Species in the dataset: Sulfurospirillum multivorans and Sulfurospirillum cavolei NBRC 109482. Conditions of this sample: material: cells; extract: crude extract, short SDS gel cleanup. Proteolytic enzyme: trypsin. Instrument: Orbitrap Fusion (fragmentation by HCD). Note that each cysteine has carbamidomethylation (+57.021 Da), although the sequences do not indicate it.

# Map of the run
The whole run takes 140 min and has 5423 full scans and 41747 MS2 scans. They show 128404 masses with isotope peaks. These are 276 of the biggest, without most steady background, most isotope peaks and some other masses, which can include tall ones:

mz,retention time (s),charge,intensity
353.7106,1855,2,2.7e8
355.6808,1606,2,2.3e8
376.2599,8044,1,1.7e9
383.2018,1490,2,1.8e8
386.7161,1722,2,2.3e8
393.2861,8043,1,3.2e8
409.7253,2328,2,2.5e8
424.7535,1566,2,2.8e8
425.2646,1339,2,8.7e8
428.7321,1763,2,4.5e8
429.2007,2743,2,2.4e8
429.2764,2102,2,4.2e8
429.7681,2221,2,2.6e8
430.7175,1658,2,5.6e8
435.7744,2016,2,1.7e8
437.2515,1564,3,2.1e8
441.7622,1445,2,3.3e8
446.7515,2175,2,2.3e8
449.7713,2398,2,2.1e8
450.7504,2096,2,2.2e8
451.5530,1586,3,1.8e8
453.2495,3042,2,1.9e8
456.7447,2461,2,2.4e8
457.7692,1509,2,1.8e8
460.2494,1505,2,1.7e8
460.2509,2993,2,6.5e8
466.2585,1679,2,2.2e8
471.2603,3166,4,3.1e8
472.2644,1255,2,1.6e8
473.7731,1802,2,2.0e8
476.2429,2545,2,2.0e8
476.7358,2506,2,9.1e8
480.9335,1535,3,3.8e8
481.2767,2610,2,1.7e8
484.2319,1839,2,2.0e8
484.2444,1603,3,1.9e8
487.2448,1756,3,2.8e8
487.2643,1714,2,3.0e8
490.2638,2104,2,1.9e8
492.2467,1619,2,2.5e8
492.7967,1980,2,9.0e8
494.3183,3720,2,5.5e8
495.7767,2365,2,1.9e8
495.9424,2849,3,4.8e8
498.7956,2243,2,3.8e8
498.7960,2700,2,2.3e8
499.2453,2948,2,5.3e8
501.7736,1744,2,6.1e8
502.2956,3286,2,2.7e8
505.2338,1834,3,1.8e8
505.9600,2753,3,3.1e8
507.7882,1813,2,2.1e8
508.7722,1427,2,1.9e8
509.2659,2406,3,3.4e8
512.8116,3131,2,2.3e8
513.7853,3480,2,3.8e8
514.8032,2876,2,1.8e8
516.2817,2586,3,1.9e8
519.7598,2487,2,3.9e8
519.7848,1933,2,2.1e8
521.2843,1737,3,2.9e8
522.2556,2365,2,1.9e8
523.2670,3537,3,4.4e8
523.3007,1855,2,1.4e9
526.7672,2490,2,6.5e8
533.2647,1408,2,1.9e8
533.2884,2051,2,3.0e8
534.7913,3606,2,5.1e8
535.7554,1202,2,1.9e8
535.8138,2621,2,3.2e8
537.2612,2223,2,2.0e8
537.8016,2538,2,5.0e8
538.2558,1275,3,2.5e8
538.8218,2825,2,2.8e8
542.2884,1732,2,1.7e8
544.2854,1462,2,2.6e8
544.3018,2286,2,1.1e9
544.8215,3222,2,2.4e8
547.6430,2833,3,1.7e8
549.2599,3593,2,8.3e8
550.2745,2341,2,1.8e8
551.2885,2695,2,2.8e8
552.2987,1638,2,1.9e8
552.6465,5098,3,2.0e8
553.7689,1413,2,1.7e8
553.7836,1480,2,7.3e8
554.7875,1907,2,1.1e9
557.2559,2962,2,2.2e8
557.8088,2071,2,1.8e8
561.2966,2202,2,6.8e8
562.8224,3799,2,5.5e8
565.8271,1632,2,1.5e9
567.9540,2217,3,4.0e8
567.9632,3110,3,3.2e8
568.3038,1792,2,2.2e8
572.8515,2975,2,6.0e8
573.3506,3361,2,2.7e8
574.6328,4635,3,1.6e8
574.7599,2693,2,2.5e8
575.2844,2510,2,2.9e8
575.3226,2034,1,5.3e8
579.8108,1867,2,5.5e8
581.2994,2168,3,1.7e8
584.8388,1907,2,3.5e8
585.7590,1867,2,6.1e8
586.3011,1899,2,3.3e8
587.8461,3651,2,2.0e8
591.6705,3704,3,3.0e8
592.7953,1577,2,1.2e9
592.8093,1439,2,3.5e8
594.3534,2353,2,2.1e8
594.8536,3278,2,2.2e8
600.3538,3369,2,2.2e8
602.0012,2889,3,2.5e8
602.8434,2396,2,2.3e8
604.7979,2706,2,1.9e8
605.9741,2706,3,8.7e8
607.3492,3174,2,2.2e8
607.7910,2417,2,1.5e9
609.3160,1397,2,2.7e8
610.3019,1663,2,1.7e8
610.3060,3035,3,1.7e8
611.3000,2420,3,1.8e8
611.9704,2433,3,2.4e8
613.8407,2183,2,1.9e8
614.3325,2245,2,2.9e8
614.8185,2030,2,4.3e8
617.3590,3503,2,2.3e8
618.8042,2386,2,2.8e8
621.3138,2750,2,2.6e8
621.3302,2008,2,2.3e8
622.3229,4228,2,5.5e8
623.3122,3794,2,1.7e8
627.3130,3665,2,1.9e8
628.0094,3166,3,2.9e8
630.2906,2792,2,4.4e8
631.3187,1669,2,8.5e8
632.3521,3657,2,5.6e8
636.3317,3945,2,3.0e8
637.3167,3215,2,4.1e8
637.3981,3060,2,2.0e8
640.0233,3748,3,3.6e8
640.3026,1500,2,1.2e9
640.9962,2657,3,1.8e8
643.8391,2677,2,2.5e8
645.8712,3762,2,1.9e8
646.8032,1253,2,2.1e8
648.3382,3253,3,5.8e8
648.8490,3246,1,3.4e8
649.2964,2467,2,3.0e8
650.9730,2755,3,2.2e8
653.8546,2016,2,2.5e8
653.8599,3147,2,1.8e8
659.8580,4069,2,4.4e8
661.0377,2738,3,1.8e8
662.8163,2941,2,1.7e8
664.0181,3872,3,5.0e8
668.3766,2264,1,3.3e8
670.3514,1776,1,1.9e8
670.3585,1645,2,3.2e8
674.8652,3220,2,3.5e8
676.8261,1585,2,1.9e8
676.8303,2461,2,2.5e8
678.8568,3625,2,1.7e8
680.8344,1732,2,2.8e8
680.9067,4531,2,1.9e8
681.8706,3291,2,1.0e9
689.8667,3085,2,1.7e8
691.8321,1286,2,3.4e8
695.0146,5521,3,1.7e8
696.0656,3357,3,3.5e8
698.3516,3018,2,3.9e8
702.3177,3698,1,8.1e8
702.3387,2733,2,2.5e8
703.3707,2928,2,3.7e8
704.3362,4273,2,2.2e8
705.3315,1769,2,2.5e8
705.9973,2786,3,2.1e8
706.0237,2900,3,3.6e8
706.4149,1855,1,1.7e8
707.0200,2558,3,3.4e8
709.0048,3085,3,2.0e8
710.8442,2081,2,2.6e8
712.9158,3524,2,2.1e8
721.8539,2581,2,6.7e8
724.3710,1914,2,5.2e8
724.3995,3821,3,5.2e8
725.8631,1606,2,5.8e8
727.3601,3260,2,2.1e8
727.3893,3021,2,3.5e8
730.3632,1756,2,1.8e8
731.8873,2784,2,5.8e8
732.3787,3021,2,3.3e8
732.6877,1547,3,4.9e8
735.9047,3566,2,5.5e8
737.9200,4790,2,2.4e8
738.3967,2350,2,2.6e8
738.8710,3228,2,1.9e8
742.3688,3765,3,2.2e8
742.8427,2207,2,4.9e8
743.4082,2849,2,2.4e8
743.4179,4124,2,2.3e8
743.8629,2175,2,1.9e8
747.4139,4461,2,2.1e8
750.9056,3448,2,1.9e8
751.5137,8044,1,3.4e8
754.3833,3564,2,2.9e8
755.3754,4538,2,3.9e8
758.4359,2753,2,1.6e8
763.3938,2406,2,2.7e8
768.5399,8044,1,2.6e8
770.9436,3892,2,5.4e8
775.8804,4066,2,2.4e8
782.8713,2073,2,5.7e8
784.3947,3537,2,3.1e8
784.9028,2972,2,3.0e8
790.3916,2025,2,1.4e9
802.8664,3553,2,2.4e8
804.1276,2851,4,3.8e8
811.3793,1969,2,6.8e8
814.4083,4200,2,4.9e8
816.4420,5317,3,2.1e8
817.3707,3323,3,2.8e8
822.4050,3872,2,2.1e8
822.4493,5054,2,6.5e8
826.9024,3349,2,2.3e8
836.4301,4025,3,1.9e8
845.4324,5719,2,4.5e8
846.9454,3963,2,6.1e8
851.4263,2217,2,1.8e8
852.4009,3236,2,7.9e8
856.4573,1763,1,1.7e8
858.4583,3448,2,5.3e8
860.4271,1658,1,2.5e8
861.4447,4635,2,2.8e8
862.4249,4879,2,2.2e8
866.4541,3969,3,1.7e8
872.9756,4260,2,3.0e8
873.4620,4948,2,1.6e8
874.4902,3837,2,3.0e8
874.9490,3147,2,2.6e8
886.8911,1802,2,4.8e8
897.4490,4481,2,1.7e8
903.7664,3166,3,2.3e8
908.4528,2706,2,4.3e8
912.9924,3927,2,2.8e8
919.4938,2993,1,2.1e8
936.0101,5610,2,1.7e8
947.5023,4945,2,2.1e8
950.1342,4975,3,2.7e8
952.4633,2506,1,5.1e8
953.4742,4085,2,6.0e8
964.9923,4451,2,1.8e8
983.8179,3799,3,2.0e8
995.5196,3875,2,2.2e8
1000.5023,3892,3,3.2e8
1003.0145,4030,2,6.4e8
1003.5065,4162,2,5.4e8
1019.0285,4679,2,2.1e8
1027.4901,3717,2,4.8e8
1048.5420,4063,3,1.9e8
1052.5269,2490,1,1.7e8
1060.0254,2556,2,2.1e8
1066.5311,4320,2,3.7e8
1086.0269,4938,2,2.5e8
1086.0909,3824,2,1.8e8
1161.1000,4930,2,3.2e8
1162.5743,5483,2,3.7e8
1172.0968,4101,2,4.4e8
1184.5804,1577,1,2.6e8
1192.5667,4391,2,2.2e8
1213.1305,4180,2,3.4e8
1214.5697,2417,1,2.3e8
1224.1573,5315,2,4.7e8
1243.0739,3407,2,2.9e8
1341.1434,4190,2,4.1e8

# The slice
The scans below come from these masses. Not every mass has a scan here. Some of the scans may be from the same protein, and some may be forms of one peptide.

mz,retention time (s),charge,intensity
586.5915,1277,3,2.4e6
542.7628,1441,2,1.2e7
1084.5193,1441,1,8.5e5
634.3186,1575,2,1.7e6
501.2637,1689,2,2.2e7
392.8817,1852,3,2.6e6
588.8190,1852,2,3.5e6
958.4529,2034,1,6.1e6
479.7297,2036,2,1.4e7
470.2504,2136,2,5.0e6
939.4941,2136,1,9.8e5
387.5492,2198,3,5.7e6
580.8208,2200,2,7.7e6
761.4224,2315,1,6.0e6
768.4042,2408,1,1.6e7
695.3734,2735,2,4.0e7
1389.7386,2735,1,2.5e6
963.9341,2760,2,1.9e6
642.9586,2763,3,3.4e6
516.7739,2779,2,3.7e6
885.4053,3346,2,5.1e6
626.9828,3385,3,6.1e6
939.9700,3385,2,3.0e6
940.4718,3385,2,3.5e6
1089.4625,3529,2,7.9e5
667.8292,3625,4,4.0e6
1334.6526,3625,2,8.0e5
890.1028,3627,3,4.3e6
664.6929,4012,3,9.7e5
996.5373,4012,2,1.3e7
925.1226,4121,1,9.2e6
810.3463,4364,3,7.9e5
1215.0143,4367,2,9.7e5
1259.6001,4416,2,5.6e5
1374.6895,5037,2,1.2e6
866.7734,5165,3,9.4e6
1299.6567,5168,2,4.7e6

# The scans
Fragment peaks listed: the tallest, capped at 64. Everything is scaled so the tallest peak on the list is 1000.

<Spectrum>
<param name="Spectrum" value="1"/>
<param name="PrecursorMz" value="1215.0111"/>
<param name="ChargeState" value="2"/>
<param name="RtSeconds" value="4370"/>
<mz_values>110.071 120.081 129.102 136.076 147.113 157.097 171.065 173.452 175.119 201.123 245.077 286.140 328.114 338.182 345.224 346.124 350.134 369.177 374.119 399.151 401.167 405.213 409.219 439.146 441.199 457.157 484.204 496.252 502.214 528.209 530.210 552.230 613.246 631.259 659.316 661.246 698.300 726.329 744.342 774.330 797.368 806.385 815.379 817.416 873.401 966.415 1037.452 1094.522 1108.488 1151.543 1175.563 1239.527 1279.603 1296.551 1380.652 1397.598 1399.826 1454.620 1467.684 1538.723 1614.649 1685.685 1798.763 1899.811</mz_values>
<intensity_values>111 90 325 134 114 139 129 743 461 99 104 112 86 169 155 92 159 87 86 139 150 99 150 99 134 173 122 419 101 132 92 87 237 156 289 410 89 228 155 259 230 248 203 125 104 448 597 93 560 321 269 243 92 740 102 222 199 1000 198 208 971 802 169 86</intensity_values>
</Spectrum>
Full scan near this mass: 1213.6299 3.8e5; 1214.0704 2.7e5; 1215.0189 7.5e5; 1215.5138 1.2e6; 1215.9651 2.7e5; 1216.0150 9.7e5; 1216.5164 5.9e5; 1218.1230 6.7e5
Top candidate: GVEDETLACGTGMAACFYSAYR (confidence 99%)
Source protein: Diaminopimelate epimerase (dapF, A0AA86AIY8)
What each peak is: Imm-F at 120.081; a2 at 129.102; Imm-Y at 136.076; b2 at 157.097; y1 at 175.119; int(ED) at 245.077; b3 at 286.140; int(DET-H2O) at 328.114; y2 at 338.182; int(DET) at 346.124; int(EDE) at 374.119; b4 at 401.167; y3 at 409.219; y4 at 496.252; a5 at 502.214; b5 at 530.210; b6-H2O at 613.246; b6 at 631.259; y5 at 659.316; b7-H2O at 726.329; b7 at 744.342; b8-H2O at 797.368; y6 at 806.385; b8 at 815.379; y7 at 966.415; y8 at 1037.452; y9 at 1108.488; y10 at 1239.527; y11 at 1296.551; y12 at 1397.598; y13 at 1454.620; y14 at 1614.649; y15 at 1685.685; y16 at 1798.763; y17 at 1899.811

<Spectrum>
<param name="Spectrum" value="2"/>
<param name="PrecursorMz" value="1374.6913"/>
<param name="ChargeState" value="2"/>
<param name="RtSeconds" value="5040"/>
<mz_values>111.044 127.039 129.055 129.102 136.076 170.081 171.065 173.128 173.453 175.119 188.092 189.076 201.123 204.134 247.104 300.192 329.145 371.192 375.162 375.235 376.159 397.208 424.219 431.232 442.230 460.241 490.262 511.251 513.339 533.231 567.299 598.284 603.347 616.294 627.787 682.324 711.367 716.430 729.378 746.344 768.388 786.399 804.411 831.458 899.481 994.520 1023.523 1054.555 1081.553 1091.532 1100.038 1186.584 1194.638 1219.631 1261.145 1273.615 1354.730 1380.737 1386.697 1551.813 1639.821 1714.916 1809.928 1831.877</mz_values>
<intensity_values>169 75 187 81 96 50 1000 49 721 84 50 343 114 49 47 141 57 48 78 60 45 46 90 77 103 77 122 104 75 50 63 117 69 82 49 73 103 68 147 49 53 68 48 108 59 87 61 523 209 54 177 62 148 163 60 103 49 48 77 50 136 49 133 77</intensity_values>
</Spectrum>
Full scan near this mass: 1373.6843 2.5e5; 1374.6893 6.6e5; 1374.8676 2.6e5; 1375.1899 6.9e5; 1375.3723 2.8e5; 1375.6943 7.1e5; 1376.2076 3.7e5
Top candidate: unidentified

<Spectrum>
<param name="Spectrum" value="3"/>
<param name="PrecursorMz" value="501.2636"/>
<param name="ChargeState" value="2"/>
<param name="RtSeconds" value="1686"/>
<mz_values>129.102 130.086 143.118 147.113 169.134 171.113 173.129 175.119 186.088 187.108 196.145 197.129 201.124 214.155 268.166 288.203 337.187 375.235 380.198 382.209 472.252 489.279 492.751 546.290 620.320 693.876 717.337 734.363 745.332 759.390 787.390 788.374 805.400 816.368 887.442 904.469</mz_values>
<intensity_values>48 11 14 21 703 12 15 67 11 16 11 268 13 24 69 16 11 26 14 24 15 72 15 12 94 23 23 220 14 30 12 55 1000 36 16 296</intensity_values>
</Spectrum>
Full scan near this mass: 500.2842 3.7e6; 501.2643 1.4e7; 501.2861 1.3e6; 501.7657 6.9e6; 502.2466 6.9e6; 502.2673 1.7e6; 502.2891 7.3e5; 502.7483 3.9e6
Top candidate: PVANMNSLR (confidence 99%)
Source protein: Phosphoribosylformylglycinamidine synthase subunit PurL (purL, A0AA86AMW5)
What each peak is: int(VA-CO) at 143.118; a2 at 169.134; int(VA) at 171.113; int(SL-CO) at 173.129; y1 at 175.119; int(AN) at 186.088; b2 at 197.129; int(SL) at 201.124; b3 at 268.166; y2 at 288.203; y3 at 375.235; b4 at 382.209; y4-NH3 at 472.252; y4 at 489.279; precursor-NH3^2 at 492.751; y5 at 620.320; y6-NH3 at 717.337; y6 at 734.363; y7-H2O at 787.390; y7-NH3 at 788.374; y7 at 805.400; y8-NH3 at 887.442; y8 at 904.469

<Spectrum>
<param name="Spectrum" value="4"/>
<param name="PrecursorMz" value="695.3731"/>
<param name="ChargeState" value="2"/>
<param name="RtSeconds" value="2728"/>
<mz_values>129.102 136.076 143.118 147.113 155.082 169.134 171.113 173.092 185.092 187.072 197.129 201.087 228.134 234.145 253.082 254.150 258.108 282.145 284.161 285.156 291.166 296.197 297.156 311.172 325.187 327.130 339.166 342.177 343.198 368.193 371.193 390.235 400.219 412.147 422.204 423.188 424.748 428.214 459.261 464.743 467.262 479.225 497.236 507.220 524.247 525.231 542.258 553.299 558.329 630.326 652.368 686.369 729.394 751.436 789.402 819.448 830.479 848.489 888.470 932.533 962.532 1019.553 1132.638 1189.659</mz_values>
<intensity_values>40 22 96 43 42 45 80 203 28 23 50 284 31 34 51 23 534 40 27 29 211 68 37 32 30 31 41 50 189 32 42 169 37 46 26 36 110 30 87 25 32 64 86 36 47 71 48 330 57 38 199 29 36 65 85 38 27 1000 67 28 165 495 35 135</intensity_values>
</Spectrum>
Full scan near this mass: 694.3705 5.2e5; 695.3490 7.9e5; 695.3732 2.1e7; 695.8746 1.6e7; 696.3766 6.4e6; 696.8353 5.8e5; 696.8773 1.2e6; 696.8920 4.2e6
Top candidate: AEGLGNPVVYVGSK (confidence 99%)
Source protein: Phosphoribosylformylglycinamidine synthase subunit PurL (purL, A0AA86AMW5)
What each peak is: y1-H2O at 129.102; Imm-Y at 136.076; int(GL-CO) at 143.118; y1 at 147.113; int(PV-CO) at 169.134; int(GL) at 171.113; a2 at 173.092; int(EG) at 187.072; int(PV) at 197.129; b2 at 201.087; int(GLG) at 228.134; y2 at 234.145; b3 at 258.108; int(LGN) at 285.156; y3 at 291.166; int(PVV) at 296.197; int(NPV) at 311.172; int(GLGN) at 342.177; a4 at 343.198; int(GNPV) at 368.193; b4 at 371.193; y4 at 390.235; a5 at 400.219; y8^2 at 424.748; b5 at 428.214; int(PVVY) at 459.261; b6-H2O at 524.247; b6-NH3 at 525.231; b6 at 542.258; y5 at 553.299; int(PVVYV) at 558.329; y6 at 652.368; precursor-H2O^2 at 686.369; y7 at 751.436; y8-H2O at 830.479; y8 at 848.489; y9 at 962.532; y10 at 1019.553; y11 at 1132.638; y12 at 1189.659

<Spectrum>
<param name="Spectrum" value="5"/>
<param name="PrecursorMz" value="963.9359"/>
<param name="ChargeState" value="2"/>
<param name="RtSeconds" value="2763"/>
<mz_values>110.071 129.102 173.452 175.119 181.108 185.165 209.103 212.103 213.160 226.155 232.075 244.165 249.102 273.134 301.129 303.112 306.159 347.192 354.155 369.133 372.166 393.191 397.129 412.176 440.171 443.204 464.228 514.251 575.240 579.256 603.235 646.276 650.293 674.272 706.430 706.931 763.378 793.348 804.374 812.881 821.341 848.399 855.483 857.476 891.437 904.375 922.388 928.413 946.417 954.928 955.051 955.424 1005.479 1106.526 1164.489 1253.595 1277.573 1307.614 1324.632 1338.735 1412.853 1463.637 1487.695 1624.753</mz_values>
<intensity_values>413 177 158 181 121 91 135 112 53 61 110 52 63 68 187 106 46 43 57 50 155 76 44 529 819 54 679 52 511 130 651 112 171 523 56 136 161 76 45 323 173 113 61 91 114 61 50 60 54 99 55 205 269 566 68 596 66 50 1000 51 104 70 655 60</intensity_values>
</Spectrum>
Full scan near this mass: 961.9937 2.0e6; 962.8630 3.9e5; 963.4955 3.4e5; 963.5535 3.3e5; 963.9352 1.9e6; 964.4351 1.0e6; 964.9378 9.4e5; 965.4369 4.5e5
Top candidate: ACAHYAFTNQLADASMR (confidence 99%)
Source protein: Diaminopimelate epimerase (dapF, A0AA86AIY8)
What each peak is: Imm-H at 110.071; y1 at 175.119; int(AH-CO) at 181.108; int(AH) at 209.103; b2 at 232.075; int(HY-CO) at 273.134; int(HY) at 301.129; b3 at 303.112; y2 at 306.159; int(CAH) at 369.133; int(AHY) at 372.166; y3 at 393.191; a4 at 412.176; b4 at 440.171; int(AHYA) at 443.204; y4 at 464.228; a5 at 575.240; y5 at 579.256; b5 at 603.235; a6 at 646.276; y6 at 650.293; b6 at 674.272; y7 at 763.378; a7 at 793.348; y14-NH3^2 at 804.374; y14^2 at 812.881; b7 at 821.341; y15^2 at 848.399; y8 at 891.437; b8-H2O at 904.375; b8 at 922.388; y16^2 at 928.413; precursor-H2O^2 at 954.928; precursor-NH3^2 at 955.424; y9 at 1005.479; y10 at 1106.526; b10 at 1164.489; y11 at 1253.595; b11 at 1277.573; y12-NH3 at 1307.614; y12 at 1324.632; b13 at 1463.637; y13 at 1487.695; y14 at 1624.753

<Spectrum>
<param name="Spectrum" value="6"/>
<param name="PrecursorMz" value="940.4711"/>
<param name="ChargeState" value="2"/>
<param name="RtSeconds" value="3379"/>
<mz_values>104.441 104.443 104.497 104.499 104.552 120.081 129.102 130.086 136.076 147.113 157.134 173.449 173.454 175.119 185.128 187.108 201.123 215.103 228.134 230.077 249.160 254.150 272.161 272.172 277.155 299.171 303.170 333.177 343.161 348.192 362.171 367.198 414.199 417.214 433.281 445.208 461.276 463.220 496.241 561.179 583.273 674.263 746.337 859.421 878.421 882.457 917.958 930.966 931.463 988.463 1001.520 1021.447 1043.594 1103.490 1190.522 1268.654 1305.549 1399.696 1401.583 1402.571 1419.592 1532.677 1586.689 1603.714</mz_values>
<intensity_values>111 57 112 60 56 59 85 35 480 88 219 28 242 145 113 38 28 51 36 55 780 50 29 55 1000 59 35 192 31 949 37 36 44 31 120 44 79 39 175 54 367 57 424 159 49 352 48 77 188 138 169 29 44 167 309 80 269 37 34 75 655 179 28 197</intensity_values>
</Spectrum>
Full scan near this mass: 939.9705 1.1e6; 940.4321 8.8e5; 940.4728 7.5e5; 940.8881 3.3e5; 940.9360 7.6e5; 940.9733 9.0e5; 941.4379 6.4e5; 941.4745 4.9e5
Top candidate: DVFTMGARPVANMNSLR with an M+1 precursor (confidence 90%)
Source protein: Phosphoribosylformylglycinamidine synthase subunit PurL (purL, A0AA86AMW5)
What each peak is: Imm-F at 120.081; y1 at 175.119; a2 at 187.108; b2 at 215.103; b3 at 362.171; b4-H2O at 445.208; b4 at 463.220; b8 at 878.421; y16^2 at 882.457; precursor-H2O^2 at 930.966; precursor-NH3^2 at 931.463; y9 at 1001.520; y12-NH3 at 1268.654; y13-NH3 at 1399.696

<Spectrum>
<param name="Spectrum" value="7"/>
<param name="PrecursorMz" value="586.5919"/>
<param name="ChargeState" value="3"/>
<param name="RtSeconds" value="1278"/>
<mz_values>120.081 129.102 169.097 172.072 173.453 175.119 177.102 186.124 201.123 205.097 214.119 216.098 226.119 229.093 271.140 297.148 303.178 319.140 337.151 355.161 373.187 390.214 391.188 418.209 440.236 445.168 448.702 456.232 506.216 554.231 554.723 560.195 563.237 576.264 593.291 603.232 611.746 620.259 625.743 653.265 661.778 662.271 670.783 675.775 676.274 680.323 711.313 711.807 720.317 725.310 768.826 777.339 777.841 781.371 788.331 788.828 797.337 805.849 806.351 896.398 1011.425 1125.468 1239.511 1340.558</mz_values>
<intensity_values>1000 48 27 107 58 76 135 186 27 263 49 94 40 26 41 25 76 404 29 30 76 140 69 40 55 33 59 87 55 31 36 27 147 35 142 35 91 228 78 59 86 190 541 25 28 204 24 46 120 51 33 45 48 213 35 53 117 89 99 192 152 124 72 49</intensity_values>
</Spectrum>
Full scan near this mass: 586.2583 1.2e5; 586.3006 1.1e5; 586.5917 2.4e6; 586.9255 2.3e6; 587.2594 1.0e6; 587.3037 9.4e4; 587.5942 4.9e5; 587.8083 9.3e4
Top candidate: FGNVTNNDDTSHH[Oxidation]QR (confidence 40%); FGNVTNNDDTSH[Oxidation]HQR (confidence 35%); something else (confidence 25%)
The fragments leave the site open.
Source protein: Phosphoribosylformylglycinamidine synthase subunit PurL (purL, A0AA86AMW5), if the peptide is right
What each peak is for the first candidate: Imm-F at 120.081; int(GN) at 172.072; y1 at 175.119; a2 at 177.102; int(NV-CO) at 186.124; int(VT) at 201.123; b2 at 205.097; int(NV) at 214.119; int(TN) at 216.098; int(NN) at 229.093; int(GNV) at 271.140; y4^2 at 297.148; y2 at 303.178; b3 at 319.140; a4 at 390.214; y6^2 at 391.188; b4 at 418.209; int(TNND) at 445.168; y7^2 at 448.702; y3 at 456.232; y8^2 at 506.216; y9-H2O^2 at 554.231; y9-NH3^2 at 554.723; y9^2 at 563.237; y4-NH3 at 576.264; y4 at 593.291; y10-NH3^2 at 611.746; y10^2 at 620.259; y11-H2O^2 at 661.778; y11-NH3^2 at 662.271; y11^2 at 670.783; y5 at 680.323; y12-H2O^2 at 711.313; y12-NH3^2 at 711.807; y12^2 at 720.317; y13-NH3^2 at 768.826; y13^2 at 777.339; y13^2+i at 777.841; y6 at 781.371; y14-NH3^2 at 797.337; y14^2 at 805.849; y14^2+i at 806.351; y7 at 896.398; y8 at 1011.425; y9 at 1125.468; y10 at 1239.511; y11 at 1340.558

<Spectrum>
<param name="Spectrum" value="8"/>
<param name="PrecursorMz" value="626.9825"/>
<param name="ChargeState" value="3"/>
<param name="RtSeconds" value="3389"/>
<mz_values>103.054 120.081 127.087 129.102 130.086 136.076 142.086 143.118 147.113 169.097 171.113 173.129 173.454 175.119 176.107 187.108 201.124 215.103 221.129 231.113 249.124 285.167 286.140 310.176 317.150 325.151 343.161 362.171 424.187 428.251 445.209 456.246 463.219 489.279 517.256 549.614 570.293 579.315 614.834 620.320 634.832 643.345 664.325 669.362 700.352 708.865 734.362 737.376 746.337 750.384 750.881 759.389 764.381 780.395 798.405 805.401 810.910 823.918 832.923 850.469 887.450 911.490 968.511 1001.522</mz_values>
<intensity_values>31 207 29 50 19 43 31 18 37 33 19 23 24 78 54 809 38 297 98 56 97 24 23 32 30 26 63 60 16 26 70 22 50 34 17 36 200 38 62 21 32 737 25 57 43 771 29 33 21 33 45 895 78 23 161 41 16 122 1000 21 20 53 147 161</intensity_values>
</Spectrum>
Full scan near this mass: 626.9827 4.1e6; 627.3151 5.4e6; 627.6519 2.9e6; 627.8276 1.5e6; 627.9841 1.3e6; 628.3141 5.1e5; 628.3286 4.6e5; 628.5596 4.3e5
Compared with scan 3, the neutral mass is about 877.41 Da heavier. The peaks in common include scan 3's y1, y4, y5, y6 and y7.
Top candidate: DVFTMGARPVANMNSLR (confidence 99%)
Source protein: Phosphoribosylformylglycinamidine synthase subunit PurL (purL, A0AA86AMW5)
What each peak is: Imm-F at 120.081; int(VA-CO) at 143.118; int(VA) at 171.113; int(SL-CO) at 173.129; y1 at 175.119; a2 at 187.108; int(SL) at 201.124; b2 at 215.103; int(FT-CO) at 221.129; int(FT-H2O) at 231.113; int(FT) at 249.124; int(GAR) at 285.167; b3 at 362.171; b4-H2O at 445.209; b4 at 463.219; y4 at 489.279; y10^2 at 579.315; y11^2 at 614.834; y5 at 620.320; y12-NH3^2 at 634.832; y12^2 at 643.345; y13-NH3^2 at 700.352; y13^2 at 708.865; y6 at 734.362; y14-H2O^2 at 750.384; y14-NH3^2 at 750.881; y14^2 at 759.389; y7 at 805.401; y15-H2O^2 at 823.918; y15^2 at 832.923; y8-NH3 at 887.450; y9 at 1001.522
Apparently also in the isolation window: GDLGIEVPYYK (2+, m/z 627.33): y1 at 147.113; b3 at 286.140; y2 at 310.176; b4 at 343.161; b5 at 456.246; y4 at 570.293; y5 at 669.362; y6 at 798.405; y7 at 911.490; y8 at 968.511

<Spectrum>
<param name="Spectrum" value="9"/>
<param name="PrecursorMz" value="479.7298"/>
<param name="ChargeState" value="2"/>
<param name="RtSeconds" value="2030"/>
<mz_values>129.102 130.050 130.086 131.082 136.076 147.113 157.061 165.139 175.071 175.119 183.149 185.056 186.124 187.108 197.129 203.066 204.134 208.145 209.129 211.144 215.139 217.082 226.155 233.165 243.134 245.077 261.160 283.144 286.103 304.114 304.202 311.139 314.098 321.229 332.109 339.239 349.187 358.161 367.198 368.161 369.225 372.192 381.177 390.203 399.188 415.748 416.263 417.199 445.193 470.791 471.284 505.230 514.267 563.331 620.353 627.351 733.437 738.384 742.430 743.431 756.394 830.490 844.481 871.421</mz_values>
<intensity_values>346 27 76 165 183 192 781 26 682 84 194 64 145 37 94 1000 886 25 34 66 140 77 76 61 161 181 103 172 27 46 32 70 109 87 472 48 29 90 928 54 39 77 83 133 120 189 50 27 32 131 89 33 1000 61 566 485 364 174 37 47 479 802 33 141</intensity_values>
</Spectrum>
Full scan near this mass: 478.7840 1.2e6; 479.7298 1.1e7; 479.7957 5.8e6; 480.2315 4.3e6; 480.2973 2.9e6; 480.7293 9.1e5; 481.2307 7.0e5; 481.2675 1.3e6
Top candidate: SDEIFYGK (confidence 99%)
Source protein: Phosphoribosylformylglycinamidine synthase subunit PurL (purL, A0AA86AMW5)
What each peak is: y1-H2O at 129.102; y1-NH3 at 130.086; Imm-Y at 136.076; y1 at 147.113; a2 at 175.071; b2-H2O at 185.056; y2-H2O at 186.124; y2-NH3 at 187.108; b2 at 203.066; y2 at 204.134; int(EI-CO) at 215.139; int(DE-CO) at 217.082; int(IF-CO) at 233.165; int(EI) at 243.134; int(DE) at 245.077; int(IF) at 261.160; int(FY-CO) at 283.144; a3 at 304.114; int(FY) at 311.139; b3-H2O at 314.098; b3 at 332.109; y3-H2O at 349.187; int(DEI) at 358.161; y3 at 367.198; int(FYG) at 368.161; int(EIF-H2O) at 372.192; int(EIF) at 390.203; a4 at 417.199; b4 at 445.193; int(DEIF) at 505.230; y4 at 514.267; y5 at 627.351; y6-H2O at 738.384; y6 at 756.394; y7 at 871.421

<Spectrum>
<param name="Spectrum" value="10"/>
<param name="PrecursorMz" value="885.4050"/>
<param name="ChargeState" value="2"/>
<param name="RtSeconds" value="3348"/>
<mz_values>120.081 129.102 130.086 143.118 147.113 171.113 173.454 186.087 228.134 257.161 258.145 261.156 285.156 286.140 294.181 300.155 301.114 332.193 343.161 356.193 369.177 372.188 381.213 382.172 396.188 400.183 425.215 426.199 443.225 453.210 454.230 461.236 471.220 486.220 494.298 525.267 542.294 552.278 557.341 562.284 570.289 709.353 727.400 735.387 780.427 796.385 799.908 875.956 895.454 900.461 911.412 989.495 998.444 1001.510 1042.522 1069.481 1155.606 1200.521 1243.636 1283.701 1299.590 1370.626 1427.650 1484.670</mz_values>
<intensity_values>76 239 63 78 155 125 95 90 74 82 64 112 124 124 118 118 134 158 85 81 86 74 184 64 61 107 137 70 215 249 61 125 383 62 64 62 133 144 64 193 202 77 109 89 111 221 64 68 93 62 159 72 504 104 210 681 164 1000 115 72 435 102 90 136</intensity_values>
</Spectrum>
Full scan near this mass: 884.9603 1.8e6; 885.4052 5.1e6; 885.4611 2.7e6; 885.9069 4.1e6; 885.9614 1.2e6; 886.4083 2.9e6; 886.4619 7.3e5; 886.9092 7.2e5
Top candidate: DGLGGAVMASDSFTEANK (confidence 99%)
Source protein: Phosphoribosylformylglycinamidine synthase subunit PurL (purL, A0AA86AMW5)
What each peak is: Imm-F at 120.081; y1-H2O at 129.102; y1-NH3 at 130.086; int(GL-CO) at 143.118; y1 at 147.113; int(GL) at 171.113; int(AN) at 186.087; int(GLG) at 228.134; a3 at 258.145; y2 at 261.156; int(GLGG) at 285.156; b3 at 286.140; y3 at 332.193; b4 at 343.161; a5 at 372.188; b5-H2O at 382.172; b5 at 400.183; y4-H2O at 443.225; b6-H2O at 453.210; y4 at 461.236; b6 at 471.220; a7 at 542.294; b7-H2O at 552.278; y5 at 562.284; b7 at 570.289; y6 at 709.353; y7 at 796.385; y8 at 911.412; y9 at 998.444; y10 at 1069.481; y11 at 1200.521; y12 at 1299.590; y13 at 1370.626; y14 at 1427.650; y15 at 1484.670
Apparently also in the isolation window: DALAGVEITGMTVHEVK (2+, m/z 885.46): b3 at 300.155; y8 at 900.461; y9 at 1001.510; y11 at 1243.636

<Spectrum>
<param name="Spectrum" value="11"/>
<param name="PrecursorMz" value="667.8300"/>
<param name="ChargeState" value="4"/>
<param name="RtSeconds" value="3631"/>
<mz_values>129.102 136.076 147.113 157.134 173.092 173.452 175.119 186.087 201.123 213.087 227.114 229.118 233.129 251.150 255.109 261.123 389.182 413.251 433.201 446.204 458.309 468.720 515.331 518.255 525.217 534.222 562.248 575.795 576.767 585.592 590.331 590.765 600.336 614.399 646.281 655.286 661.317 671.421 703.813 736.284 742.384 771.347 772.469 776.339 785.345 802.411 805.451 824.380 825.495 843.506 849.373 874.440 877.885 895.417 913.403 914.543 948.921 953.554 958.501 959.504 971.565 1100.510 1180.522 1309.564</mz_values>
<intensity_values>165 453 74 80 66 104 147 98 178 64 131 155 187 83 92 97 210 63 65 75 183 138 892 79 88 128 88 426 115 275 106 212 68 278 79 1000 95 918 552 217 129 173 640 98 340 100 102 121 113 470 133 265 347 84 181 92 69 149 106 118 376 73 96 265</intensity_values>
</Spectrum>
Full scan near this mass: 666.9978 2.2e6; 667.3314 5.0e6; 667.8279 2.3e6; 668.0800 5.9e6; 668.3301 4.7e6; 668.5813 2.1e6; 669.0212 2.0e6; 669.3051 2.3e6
Top candidate: MESHNHPSFIEPYQGAATGVGGILR (confidence 99%)
Source protein: Phosphoribosylformylglycinamidine synthase subunit PurL (purL, A0AA86AMW5)
What each peak is: Imm-Y at 136.076; int(AT) at 173.092; y1 at 175.119; int(QG) at 186.087; int(PY-CO) at 233.129; int(PY) at 261.123; int(PYQ) at 389.182; y9-H2O^2 at 413.251; int(PYQG) at 446.204; y4 at 458.309; y5 at 515.331; b9-H2O^2 at 525.217; b9^2 at 534.222; b15^3 at 585.592; b10^2 at 590.765; y6 at 614.399; b11-H2O^2 at 646.281; b11^2 at 655.286; y7 at 671.421; b12^2 at 703.813; b6 at 736.284; y8 at 772.469; b13-H2O^2 at 776.339; b13^2 at 785.345; y9-H2O at 825.495; y9 at 843.506; b14^2 at 849.373; b15^2 at 877.885; b16^2 at 913.403; y10 at 914.543; b17^2 at 948.921; y11-H2O at 953.554; y19-NH3^2 at 958.501; y11 at 971.565; b10 at 1180.522; b11 at 1309.564

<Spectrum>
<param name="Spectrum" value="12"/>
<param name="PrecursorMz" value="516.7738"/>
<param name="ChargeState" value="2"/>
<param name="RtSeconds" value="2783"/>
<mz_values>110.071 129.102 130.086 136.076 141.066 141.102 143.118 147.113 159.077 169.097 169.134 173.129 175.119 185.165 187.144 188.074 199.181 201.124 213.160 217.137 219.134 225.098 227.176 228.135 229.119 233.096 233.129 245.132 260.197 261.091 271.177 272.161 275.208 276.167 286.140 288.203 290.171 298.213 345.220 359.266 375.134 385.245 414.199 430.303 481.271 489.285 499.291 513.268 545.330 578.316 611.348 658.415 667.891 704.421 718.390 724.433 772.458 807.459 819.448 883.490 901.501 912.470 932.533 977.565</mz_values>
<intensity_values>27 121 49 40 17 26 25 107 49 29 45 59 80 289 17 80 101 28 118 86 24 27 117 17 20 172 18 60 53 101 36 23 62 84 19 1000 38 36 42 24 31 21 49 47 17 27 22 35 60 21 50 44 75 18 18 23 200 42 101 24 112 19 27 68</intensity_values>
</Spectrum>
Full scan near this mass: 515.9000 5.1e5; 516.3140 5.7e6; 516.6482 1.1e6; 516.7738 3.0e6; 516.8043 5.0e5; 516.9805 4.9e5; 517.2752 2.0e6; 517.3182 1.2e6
Top candidate: MENLDAVLK (confidence 99%)
Source protein: Phosphoribosylformylglycinamidine synthase subunit PurL (purL, A0AA86AMW5)
What each peak is: y1-H2O at 129.102; y1-NH3 at 130.086; y1 at 147.113; a2 at 233.096; y2 at 260.197; b2 at 261.091; int(DAV) at 286.140; y3 at 359.266; b3 at 375.134; int(NLDA) at 414.199; y4 at 430.303; y5 at 545.330; y6 at 658.415; y7 at 772.458; y8-H2O at 883.490; y8 at 901.501

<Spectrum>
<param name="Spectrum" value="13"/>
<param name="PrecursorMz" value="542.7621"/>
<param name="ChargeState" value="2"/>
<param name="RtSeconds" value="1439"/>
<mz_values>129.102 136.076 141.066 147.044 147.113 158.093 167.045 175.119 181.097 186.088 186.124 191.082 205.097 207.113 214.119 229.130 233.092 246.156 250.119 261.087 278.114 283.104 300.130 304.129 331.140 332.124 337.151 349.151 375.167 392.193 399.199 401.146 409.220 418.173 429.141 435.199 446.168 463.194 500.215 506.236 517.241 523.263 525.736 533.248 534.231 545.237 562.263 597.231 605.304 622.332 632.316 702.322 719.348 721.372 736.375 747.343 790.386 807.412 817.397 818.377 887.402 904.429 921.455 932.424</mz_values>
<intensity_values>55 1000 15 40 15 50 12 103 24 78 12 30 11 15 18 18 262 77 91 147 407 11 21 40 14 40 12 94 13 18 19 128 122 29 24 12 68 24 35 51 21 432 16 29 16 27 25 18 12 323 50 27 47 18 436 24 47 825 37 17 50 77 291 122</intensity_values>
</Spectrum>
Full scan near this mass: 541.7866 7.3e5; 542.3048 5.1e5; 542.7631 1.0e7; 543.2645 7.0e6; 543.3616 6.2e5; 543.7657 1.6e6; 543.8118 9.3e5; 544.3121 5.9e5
Top candidate: YNANVNYAR (confidence 99%)
Source protein: Diaminopimelate epimerase (dapF, A0AA86AIY8)
What each peak is: Imm-Y at 136.076; y1-NH3 at 158.093; y1 at 175.119; int(NA) at 186.088; int(NV-CO) at 186.124; int(NV) at 214.119; y2-NH3 at 229.130; y2 at 246.156; a2 at 250.119; b2-NH3 at 261.087; b2 at 278.114; int(NAN) at 300.130; b3-H2O at 331.140; b3-NH3 at 332.124; b3 at 349.151; y3-NH3 at 392.193; int(NANV) at 399.199; y3 at 409.220; a4 at 435.199; b4-NH3 at 446.168; b4 at 463.194; y4-NH3 at 506.236; y4 at 523.263; b5-NH3 at 545.237; b5 at 562.263; y5-NH3 at 605.304; y5 at 622.332; y6-NH3 at 719.348; y6 at 736.375; y7-NH3 at 790.386; y7 at 807.412; y8-NH3 at 904.429; y8 at 921.455

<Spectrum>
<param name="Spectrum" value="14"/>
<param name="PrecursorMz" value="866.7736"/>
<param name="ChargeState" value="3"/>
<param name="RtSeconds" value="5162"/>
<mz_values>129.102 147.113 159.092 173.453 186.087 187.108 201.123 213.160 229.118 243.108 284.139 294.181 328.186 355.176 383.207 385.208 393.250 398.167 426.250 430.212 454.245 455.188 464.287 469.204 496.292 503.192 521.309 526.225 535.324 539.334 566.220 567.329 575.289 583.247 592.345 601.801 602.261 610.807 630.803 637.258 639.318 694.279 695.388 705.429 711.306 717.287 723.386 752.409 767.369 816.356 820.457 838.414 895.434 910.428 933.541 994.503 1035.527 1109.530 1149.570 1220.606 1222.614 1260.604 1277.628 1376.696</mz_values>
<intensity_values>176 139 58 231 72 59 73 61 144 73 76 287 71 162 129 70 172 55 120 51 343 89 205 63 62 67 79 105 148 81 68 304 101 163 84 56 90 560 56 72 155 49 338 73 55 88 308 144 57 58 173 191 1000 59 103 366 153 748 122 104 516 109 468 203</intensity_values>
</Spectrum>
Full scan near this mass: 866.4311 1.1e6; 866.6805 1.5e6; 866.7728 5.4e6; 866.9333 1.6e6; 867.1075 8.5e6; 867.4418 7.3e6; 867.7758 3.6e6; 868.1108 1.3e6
Top candidate: APWVIQGPGENAGVIDVGDGMAAVFK (confidence 95%)
Source protein: Phosphoribosylformylglycinamidine synthase subunit PurL (purL, A0AA86AMW5)
What each peak is: y1-H2O at 129.102; y1 at 147.113; Imm-W at 159.092; int(QG) at 186.087; int(ID-CO) at 201.123; int(VI) at 213.160; int(ID) at 229.118; int(NAG) at 243.108; int(PW) at 284.139; y2 at 294.181; int(VID) at 328.186; b3 at 355.176; int(PWV) at 383.207; int(GVID) at 385.208; y3 at 393.250; int(PGEN) at 398.167; a4 at 426.250; b4 at 454.245; y4 at 464.287; int(PGENA) at 469.204; int(PWVI) at 496.292; int(PGENAG) at 526.225; y5 at 535.324; a5 at 539.334; b5 at 567.329; b6 at 695.388; y7 at 723.386; b7 at 752.409; y8 at 838.414; y9 at 895.434; y10 at 994.503; b10 at 1035.527; y11 at 1109.530; b11 at 1149.570; b12 at 1220.606; y12 at 1222.614; b13-NH3 at 1260.604; b13 at 1277.628; b14 at 1376.696

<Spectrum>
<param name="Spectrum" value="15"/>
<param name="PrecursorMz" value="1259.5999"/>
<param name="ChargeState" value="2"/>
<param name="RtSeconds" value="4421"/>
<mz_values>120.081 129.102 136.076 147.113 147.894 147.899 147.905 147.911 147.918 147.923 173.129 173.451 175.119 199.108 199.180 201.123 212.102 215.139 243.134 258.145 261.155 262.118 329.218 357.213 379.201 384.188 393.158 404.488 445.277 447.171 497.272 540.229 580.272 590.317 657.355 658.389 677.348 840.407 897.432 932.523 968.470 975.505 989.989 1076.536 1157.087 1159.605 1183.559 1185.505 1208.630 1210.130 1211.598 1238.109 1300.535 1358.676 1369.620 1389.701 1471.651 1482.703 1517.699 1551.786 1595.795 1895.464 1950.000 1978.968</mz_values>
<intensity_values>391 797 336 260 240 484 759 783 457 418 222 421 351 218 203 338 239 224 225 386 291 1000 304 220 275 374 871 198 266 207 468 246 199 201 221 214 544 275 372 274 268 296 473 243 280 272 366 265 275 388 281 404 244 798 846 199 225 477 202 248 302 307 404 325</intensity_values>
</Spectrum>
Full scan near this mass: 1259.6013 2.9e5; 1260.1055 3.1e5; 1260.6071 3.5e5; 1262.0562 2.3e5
Top candidate: FNMFPSAQILGETNAGYSSGEGLK (confidence 99%)
Source protein: RND efflux system, inner membrane transporter CmeB (SMUL_2159, A0AA86APC6)
What each peak is: Imm-F at 120.081; y1-H2O at 129.102; Imm-Y at 136.076; y1 at 147.113; b2 at 262.118; int(PSAQ) at 384.188; b3 at 393.158; int(PSAQI) at 497.272; b4 at 540.229; y6 at 590.317; y7 at 677.348; y8 at 840.407; y9 at 897.432; y10 at 968.470; y20^2 at 989.989; y12 at 1183.559; y14 at 1369.620; y15 at 1482.703; y16 at 1595.795; y20 at 1978.968

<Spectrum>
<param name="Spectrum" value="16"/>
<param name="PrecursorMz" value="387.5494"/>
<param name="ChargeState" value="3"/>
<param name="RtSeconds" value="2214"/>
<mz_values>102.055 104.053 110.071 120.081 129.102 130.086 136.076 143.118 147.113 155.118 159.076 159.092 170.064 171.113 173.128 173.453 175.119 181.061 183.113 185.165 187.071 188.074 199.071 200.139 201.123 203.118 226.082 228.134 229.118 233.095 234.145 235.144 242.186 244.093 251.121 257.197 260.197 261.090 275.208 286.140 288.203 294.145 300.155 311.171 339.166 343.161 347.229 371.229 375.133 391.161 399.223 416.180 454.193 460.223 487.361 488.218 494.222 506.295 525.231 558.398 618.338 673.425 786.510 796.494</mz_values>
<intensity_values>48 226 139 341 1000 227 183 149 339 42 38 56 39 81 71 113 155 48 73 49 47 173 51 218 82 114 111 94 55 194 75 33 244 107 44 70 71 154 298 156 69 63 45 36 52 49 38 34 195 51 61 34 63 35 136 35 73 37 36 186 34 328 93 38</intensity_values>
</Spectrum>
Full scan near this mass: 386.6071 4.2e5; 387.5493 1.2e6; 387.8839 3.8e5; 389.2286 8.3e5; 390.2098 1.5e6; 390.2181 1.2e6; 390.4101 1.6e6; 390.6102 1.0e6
Compared with scan 12, this peptide measures about 128.09 Da heavier. Recurring here: scan 12's b2, b3 and y1. Shifted by that mass: that scan's y3 to 487.361 (y4 here), y4 to 558.398 (y5 here), y5 to 673.425 (y6 here), y6 to 786.510 (y7 here).
Top candidate: MENLDAVLKK (confidence 99%)
Source protein: Phosphoribosylformylglycinamidine synthase subunit PurL (purL, A0AA86AMW5)
What each peak is: Imm-E at 102.055; Imm-M at 104.053; y1-H2O at 129.102; y1-NH3 at 130.086; y1 at 147.113; a2 at 233.095; y2-H2O at 257.197; b2 at 261.090; y2 at 275.208; int(DAV) at 286.140; int(LDA) at 300.155; int(NLD) at 343.161; b3 at 375.133; int(LDAV) at 399.223; a4 at 460.223; y4 at 487.361; b4 at 488.218; y9-H2O^2 at 506.295; y5 at 558.398; y6 at 673.425; y7 at 786.510

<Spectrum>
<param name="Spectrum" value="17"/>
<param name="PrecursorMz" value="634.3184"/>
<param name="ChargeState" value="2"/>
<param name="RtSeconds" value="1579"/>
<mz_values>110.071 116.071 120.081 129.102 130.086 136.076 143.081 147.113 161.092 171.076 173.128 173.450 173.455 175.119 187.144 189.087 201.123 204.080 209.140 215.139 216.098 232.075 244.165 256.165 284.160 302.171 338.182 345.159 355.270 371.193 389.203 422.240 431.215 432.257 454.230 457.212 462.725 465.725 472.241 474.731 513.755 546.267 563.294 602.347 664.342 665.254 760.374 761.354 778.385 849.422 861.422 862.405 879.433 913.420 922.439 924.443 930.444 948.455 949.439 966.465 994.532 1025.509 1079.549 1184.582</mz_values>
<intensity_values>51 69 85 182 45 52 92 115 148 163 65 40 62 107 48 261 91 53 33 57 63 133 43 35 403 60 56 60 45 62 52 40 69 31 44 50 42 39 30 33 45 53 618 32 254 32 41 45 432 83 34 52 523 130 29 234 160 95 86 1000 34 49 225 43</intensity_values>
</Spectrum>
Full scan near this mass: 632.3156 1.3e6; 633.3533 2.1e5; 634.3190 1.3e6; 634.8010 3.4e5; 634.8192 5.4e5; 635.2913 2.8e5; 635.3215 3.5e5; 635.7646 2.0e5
Top candidate: STLSTNTPQYR (confidence 99%)
Source protein: RND efflux system, inner membrane transporter CmeB (SMUL_2159, A0AA86APC6)
What each peak is: Imm-Y at 136.076; a2 at 161.092; b2-H2O at 171.076; int(LS-CO) at 173.128; y1 at 175.119; int(TL-CO) at 187.144; b2 at 189.087; int(LS) at 201.123; int(TL) at 215.139; int(TN) at 216.098; b3-H2O at 284.160; b3 at 302.171; y2 at 338.182; b4-H2O at 371.193; b4 at 389.203; y7-H2O^2 at 431.215; b5-H2O at 472.241; y8-H2O^2 at 474.731; y4-NH3 at 546.267; y4 at 563.294; y5 at 664.342; y6-H2O at 760.374; y6-NH3 at 761.354; y6 at 778.385; y7-H2O at 861.422; y7-NH3 at 862.405; y7 at 879.433; b9-NH3 at 913.420; y8-H2O at 948.455; y8-NH3 at 949.439; y8 at 966.465; y9 at 1079.549

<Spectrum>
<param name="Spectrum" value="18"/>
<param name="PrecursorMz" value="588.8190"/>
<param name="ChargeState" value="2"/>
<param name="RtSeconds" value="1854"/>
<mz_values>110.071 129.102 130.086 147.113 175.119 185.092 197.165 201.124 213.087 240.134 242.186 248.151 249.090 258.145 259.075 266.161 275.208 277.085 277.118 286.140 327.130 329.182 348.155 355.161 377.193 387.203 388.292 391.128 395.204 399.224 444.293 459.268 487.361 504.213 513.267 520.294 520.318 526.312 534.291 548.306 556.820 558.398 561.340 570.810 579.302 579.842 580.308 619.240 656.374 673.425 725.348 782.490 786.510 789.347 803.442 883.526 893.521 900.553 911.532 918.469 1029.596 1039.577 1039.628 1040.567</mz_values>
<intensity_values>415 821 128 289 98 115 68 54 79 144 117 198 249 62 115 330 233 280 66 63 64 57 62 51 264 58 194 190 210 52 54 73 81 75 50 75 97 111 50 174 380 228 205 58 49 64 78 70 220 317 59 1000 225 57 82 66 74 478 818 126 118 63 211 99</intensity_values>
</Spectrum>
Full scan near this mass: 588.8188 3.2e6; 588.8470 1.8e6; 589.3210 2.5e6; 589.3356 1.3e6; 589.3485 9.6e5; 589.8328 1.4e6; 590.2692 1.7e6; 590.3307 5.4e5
Compared with scan 16, the neutral mass is about 16.00 Da heavier. Recurring here: scan 16's y1, y2, y4, y5, y6 and y7. Moved by the same mass: scan 16's b2 to 277.085, b3 to 391.128, b4 to 504.213.
Top candidate: M[Oxidation]ENLDAVLKK (confidence 99%)
Source protein: Phosphoribosylformylglycinamidine synthase subunit PurL (purL, A0AA86AMW5)
What each peak is: y1-H2O at 129.102; y1-NH3 at 130.086; y1 at 147.113; b2-CH4SO at 213.087; a2 at 249.090; b2-H2O at 259.075; y2 at 275.208; b2 at 277.085; int(DAV) at 286.140; b3-CH4SO at 327.130; y3 at 388.292; b3 at 391.128; int(LDAV) at 399.224; y4 at 487.361; b4 at 504.213; precursor-CH4SO^2 at 556.820; y5 at 558.398; precursor-NH3^2 at 580.308; b5 at 619.240; y6 at 673.425; b7-CH4SO at 725.348; y7 at 786.510; b7 at 789.347; y8-NH3 at 883.526; y8 at 900.553; y9 at 1029.596

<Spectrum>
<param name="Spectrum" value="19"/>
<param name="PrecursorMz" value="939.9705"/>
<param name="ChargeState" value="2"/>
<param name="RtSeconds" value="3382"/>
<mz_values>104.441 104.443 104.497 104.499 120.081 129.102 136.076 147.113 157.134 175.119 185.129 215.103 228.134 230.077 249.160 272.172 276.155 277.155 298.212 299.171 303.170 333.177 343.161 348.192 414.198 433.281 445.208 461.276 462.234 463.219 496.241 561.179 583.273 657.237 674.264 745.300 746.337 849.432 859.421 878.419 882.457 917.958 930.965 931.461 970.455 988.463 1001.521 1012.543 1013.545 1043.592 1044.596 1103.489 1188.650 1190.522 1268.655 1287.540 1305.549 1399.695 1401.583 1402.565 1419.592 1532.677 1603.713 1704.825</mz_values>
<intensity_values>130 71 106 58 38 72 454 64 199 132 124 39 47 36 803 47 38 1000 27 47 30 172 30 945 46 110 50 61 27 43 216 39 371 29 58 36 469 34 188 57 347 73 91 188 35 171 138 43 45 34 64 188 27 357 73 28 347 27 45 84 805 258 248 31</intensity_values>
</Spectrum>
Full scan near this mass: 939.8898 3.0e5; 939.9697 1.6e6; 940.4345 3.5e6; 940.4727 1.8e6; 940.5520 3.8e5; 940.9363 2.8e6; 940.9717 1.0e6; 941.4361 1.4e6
Same neutral mass as scan 8, in a different charge state and at about the same time. Recurring here: scan 8's b2, b4, y1 and y9.
Top candidate: DVFTMGARPVANMNSLR (confidence 90%)
Source protein: Phosphoribosylformylglycinamidine synthase subunit PurL (purL, A0AA86AMW5)
What each peak is: Imm-F at 120.081; y1 at 175.119; b2 at 215.103; b4-H2O at 445.208; b4 at 463.219; b8 at 878.419; y16^2 at 882.457; precursor-H2O^2 at 930.965; precursor-NH3^2 at 931.461; y9 at 1001.521; y12-NH3 at 1268.655; y13-NH3 at 1399.695; b16 at 1704.825
Apparently also in the isolation window: YLAINDSDEIYSYGEK (2+, m/z 940.43): y1 at 147.113; y2 at 276.155; b2 at 277.155; y3 at 333.177; b3 at 348.192; b4 at 461.276; y4 at 496.241; y5 at 583.273; y6 at 746.337; y7 at 859.421; y8 at 988.463; y9 at 1103.489; y10 at 1190.522; y11 at 1305.549; y12 at 1419.592; y13 at 1532.677; y14 at 1603.713

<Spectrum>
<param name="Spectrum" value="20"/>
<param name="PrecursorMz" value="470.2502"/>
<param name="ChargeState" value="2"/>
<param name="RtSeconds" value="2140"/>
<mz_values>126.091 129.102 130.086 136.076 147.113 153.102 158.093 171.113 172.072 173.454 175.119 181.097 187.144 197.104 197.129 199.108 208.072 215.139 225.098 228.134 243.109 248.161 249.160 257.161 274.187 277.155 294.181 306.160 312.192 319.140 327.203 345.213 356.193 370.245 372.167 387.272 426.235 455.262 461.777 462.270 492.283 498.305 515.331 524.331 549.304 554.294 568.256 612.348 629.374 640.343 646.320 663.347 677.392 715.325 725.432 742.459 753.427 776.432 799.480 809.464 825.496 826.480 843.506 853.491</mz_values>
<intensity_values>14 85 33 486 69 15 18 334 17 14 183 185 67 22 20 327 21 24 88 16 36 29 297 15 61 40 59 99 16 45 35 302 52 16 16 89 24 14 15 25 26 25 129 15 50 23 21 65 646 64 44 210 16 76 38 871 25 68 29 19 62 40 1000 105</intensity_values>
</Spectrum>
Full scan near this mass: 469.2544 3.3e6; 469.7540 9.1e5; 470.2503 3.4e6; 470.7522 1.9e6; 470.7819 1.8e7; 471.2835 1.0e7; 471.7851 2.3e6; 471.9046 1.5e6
Top candidate: YLNGFPTK (confidence 99%)
Source protein: Phosphoribosylformylglycinamidine synthase subunit PurL (purL, A0AA86AMW5)
What each peak is: y1-H2O at 129.102; y1-NH3 at 130.086; Imm-Y at 136.076; y1 at 147.113; y2 at 248.161; a2 at 249.160; b2 at 277.155; int(NGF) at 319.140; y3-H2O at 327.203; y3 at 345.213; y4 at 492.283; y5 at 549.304; y6-NH3 at 646.320; y6 at 663.347; y7 at 776.432
Apparently also in the isolation window: PTINQLVR (2+, m/z 470.78): y1 at 175.119; b2 at 199.108; y2 at 274.187; b3 at 312.192; y3 at 387.272; b4 at 426.235; y4 at 515.331; b5 at 554.294; y5 at 629.374; y6 at 742.459; y7 at 843.506

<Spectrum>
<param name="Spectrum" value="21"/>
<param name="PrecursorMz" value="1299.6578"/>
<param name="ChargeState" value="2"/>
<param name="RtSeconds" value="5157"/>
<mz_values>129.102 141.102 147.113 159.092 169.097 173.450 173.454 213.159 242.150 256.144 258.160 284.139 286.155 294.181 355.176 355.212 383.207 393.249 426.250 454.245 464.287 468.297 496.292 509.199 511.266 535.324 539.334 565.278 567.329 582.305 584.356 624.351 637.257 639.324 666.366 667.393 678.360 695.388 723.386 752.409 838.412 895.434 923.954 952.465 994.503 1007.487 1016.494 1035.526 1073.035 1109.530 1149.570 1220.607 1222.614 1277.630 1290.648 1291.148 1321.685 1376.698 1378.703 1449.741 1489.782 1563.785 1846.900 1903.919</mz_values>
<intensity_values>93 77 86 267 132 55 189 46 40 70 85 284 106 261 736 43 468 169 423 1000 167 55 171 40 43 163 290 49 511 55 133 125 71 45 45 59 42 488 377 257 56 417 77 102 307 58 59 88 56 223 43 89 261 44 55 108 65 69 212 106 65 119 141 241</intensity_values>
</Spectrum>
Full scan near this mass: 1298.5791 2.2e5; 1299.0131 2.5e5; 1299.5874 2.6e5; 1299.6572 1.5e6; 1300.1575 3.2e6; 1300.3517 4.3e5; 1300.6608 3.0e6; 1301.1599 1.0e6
Same neutral mass as scan 14, in a different charge state and at about the same time. Shared peaks include scan 14's y4, y5, y7, y8, y9, y10, y11 and y12.
Top candidate: APWVIQGPGENAGVIDVGDGMAAVFK (confidence 99%)
Source protein: Phosphoribosylformylglycinamidine synthase subunit PurL (purL, A0AA86AMW5)
What each peak is: y1-H2O at 129.102; a2 at 141.102; y1 at 147.113; Imm-W at 159.092; b2 at 169.097; int(VI) at 213.159; int(IQ) at 242.150; int(PW-CO) at 256.144; int(WV-CO) at 258.160; int(PW) at 284.139; int(WV) at 286.155; y2 at 294.181; b3 at 355.176; int(PWV) at 383.207; y3 at 393.249; a4 at 426.250; b4 at 454.245; y4 at 464.287; int(PWVI) at 496.292; y5 at 535.324; a5 at 539.334; b5 at 567.329; int(PWVIQ) at 624.351; y6 at 666.366; a6 at 667.393; b6-NH3 at 678.360; b6 at 695.388; y7 at 723.386; b7 at 752.409; y8 at 838.412; y9 at 895.434; y19^2 at 923.954; y20^2 at 952.465; y10 at 994.503; y21-H2O^2 at 1007.487; y21^2 at 1016.494; b10 at 1035.526; y22^2 at 1073.035; y11 at 1109.530; b11 at 1149.570; b12 at 1220.607; y12 at 1222.614; b13 at 1277.630; precursor-H2O^2 at 1290.648; precursor-NH3^2 at 1291.148; y13 at 1321.685; b14 at 1376.698; y14 at 1378.703; y15 at 1449.741; b15 at 1489.782; y16 at 1563.785; y19 at 1846.900; y20 at 1903.919

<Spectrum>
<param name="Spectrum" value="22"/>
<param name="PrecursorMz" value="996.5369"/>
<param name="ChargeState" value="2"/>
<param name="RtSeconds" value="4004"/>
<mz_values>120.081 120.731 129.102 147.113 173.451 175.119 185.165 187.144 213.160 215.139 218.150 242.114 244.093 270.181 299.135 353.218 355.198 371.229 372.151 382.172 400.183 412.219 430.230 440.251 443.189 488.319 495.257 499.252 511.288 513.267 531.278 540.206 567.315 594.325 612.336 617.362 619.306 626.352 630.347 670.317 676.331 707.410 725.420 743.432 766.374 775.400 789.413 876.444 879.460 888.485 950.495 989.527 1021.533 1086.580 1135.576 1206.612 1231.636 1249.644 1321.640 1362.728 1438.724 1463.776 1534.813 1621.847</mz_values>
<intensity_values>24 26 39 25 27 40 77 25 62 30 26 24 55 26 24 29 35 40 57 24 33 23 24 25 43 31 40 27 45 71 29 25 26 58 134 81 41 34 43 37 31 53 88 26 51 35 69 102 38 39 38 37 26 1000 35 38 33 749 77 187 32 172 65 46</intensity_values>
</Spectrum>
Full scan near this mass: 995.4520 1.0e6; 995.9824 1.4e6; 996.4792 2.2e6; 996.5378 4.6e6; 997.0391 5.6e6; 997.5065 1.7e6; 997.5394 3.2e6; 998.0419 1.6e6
Top candidate: LVGTSATIYPISGDELSLR (confidence 99%)
Source protein: Diaminopimelate epimerase (dapF, A0AA86AIY8)
What each peak is: y1 at 175.119; a2 at 185.165; int(TI-CO) at 187.144; b2 at 213.160; int(TI) at 215.139; b3 at 270.181; b4-H2O at 353.218; int(PISG) at 355.198; b4 at 371.229; b5-H2O at 440.251; y4 at 488.319; b6-H2O at 511.288; b7-H2O at 612.336; y5 at 617.362; b7 at 630.347; b8-H2O at 725.420; b8 at 743.432; y7 at 789.413; y8 at 876.444; b9-H2O at 888.485; y9 at 989.527; y10 at 1086.580; y11-H2O at 1231.636; y11 at 1249.644; y12 at 1362.728; y13 at 1463.776; y14 at 1534.813; y15 at 1621.847

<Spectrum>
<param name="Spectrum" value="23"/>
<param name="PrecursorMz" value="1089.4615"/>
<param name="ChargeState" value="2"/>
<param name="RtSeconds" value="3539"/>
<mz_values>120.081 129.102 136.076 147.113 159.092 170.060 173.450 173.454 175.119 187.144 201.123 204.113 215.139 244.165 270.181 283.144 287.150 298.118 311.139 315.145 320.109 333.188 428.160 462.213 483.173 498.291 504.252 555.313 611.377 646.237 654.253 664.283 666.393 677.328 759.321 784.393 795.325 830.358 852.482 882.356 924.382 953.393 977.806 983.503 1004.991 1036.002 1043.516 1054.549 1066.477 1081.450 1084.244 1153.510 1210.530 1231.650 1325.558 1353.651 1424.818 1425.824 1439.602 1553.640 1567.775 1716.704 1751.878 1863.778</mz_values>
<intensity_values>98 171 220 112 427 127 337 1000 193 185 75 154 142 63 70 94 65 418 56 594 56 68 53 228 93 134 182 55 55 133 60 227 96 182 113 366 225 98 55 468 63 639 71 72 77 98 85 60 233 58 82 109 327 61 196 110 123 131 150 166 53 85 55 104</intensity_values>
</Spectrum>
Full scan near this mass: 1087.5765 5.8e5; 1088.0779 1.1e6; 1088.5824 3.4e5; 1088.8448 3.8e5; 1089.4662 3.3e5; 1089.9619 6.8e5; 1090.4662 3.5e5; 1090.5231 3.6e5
Top candidate: WQFYNNDGSIASMCGNGTR (confidence 99%)
Source protein: Diaminopimelate epimerase (dapF, A0AA86AIY8)
What each peak is: Imm-F at 120.081; Imm-Y at 136.076; Imm-W at 159.092; y1 at 175.119; int(SI) at 201.123; int(FY-CO) at 283.144; a2 at 287.150; b2-NH3 at 298.118; int(FY) at 311.139; b2 at 315.145; y3 at 333.188; b3 at 462.213; y5 at 504.252; y6 at 664.283; y7 at 795.325; y8 at 882.356; y9 at 953.393; y10 at 1066.477; y11 at 1153.510; y12 at 1210.530; y13 at 1325.558; y14 at 1439.602; y15 at 1553.640; y16 at 1716.704; y17 at 1863.778

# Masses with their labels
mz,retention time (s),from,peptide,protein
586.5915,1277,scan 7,FGNVTNNDDTSHH[Oxidation]QR (only a guess),"purL, if the peptide is right"
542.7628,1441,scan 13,YNANVNYAR,dapF
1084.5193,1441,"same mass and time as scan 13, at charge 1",YNANVNYAR,dapF
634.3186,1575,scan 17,STLSTNTPQYR,"RND efflux system, inner membrane transporter CmeB (A0AA86APC6)"
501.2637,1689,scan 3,PVANMNSLR,purL
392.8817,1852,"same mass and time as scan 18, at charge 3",M[Oxidation]ENLDAVLKK,purL
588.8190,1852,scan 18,M[Oxidation]ENLDAVLKK,purL
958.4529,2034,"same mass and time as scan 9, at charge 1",SDEIFYGK,purL
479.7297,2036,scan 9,SDEIFYGK,purL
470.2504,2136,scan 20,YLNGFPTK,purL
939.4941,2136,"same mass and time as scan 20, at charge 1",YLNGFPTK,purL
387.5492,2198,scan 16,MENLDAVLKK,purL
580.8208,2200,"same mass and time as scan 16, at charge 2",MENLDAVLKK,purL
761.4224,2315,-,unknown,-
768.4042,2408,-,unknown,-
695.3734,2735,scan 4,AEGLGNPVVYVGSK,purL
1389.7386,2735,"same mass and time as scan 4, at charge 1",AEGLGNPVVYVGSK,purL
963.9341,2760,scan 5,ACAHYAFTNQLADASMR,dapF
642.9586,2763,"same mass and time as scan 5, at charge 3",ACAHYAFTNQLADASMR,dapF
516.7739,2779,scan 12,MENLDAVLK,purL
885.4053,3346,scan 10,DGLGGAVMASDSFTEANK,purL
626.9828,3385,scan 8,DVFTMGARPVANMNSLR,purL
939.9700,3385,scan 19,DVFTMGARPVANMNSLR,purL
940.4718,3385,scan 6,DVFTMGARPVANMNSLR with an M+1 precursor,purL
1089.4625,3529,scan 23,WQFYNNDGSIASMCGNGTR,dapF
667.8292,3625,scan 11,MESHNHPSFIEPYQGAATGVGGILR,purL
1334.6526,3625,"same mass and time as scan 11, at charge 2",MESHNHPSFIEPYQGAATGVGGILR,purL
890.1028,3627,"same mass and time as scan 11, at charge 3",MESHNHPSFIEPYQGAATGVGGILR,purL
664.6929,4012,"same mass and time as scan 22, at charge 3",LVGTSATIYPISGDELSLR,dapF
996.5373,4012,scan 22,LVGTSATIYPISGDELSLR,dapF
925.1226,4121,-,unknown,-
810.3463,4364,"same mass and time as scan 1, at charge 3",GVEDETLACGTGMAACFYSAYR,dapF
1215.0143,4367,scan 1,GVEDETLACGTGMAACFYSAYR,dapF
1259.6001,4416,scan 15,FNMFPSAQILGETNAGYSSGEGLK,"RND efflux system, inner membrane transporter CmeB (A0AA86APC6)"
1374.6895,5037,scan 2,unknown,-
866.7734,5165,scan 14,APWVIQGPGENAGVIDVGDGMAAVFK,purL
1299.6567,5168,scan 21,APWVIQGPGENAGVIDVGDGMAAVFK,purL

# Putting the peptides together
- Scans 1, 5, 13, 22 and 23: 5 peptides of Diaminopimelate epimerase (dapF, A0AA86AIY8). These scans cover residues 56-91, 161-169, 183-204 and 207-225 of its 247 residues.
- Scans 3, 4, 6, 8, 9, 10, 11, 12, 14, 16, 18, 19, 20 and 21: 10 peptides of Phosphoribosylformylglycinamidine synthase subunit PurL (purL, A0AA86AMW5). These scans cover residues 1-10, 53-128, 191-212 and 216-233 of its 733 residues. Scan 7 may belong here too.
- Scans 15 and 17: 2 peptides of RND efflux system, inner membrane transporter CmeB (SMUL_2159, A0AA86APC6). These scans cover residues 714-724 and 815-838 of its 1038 residues.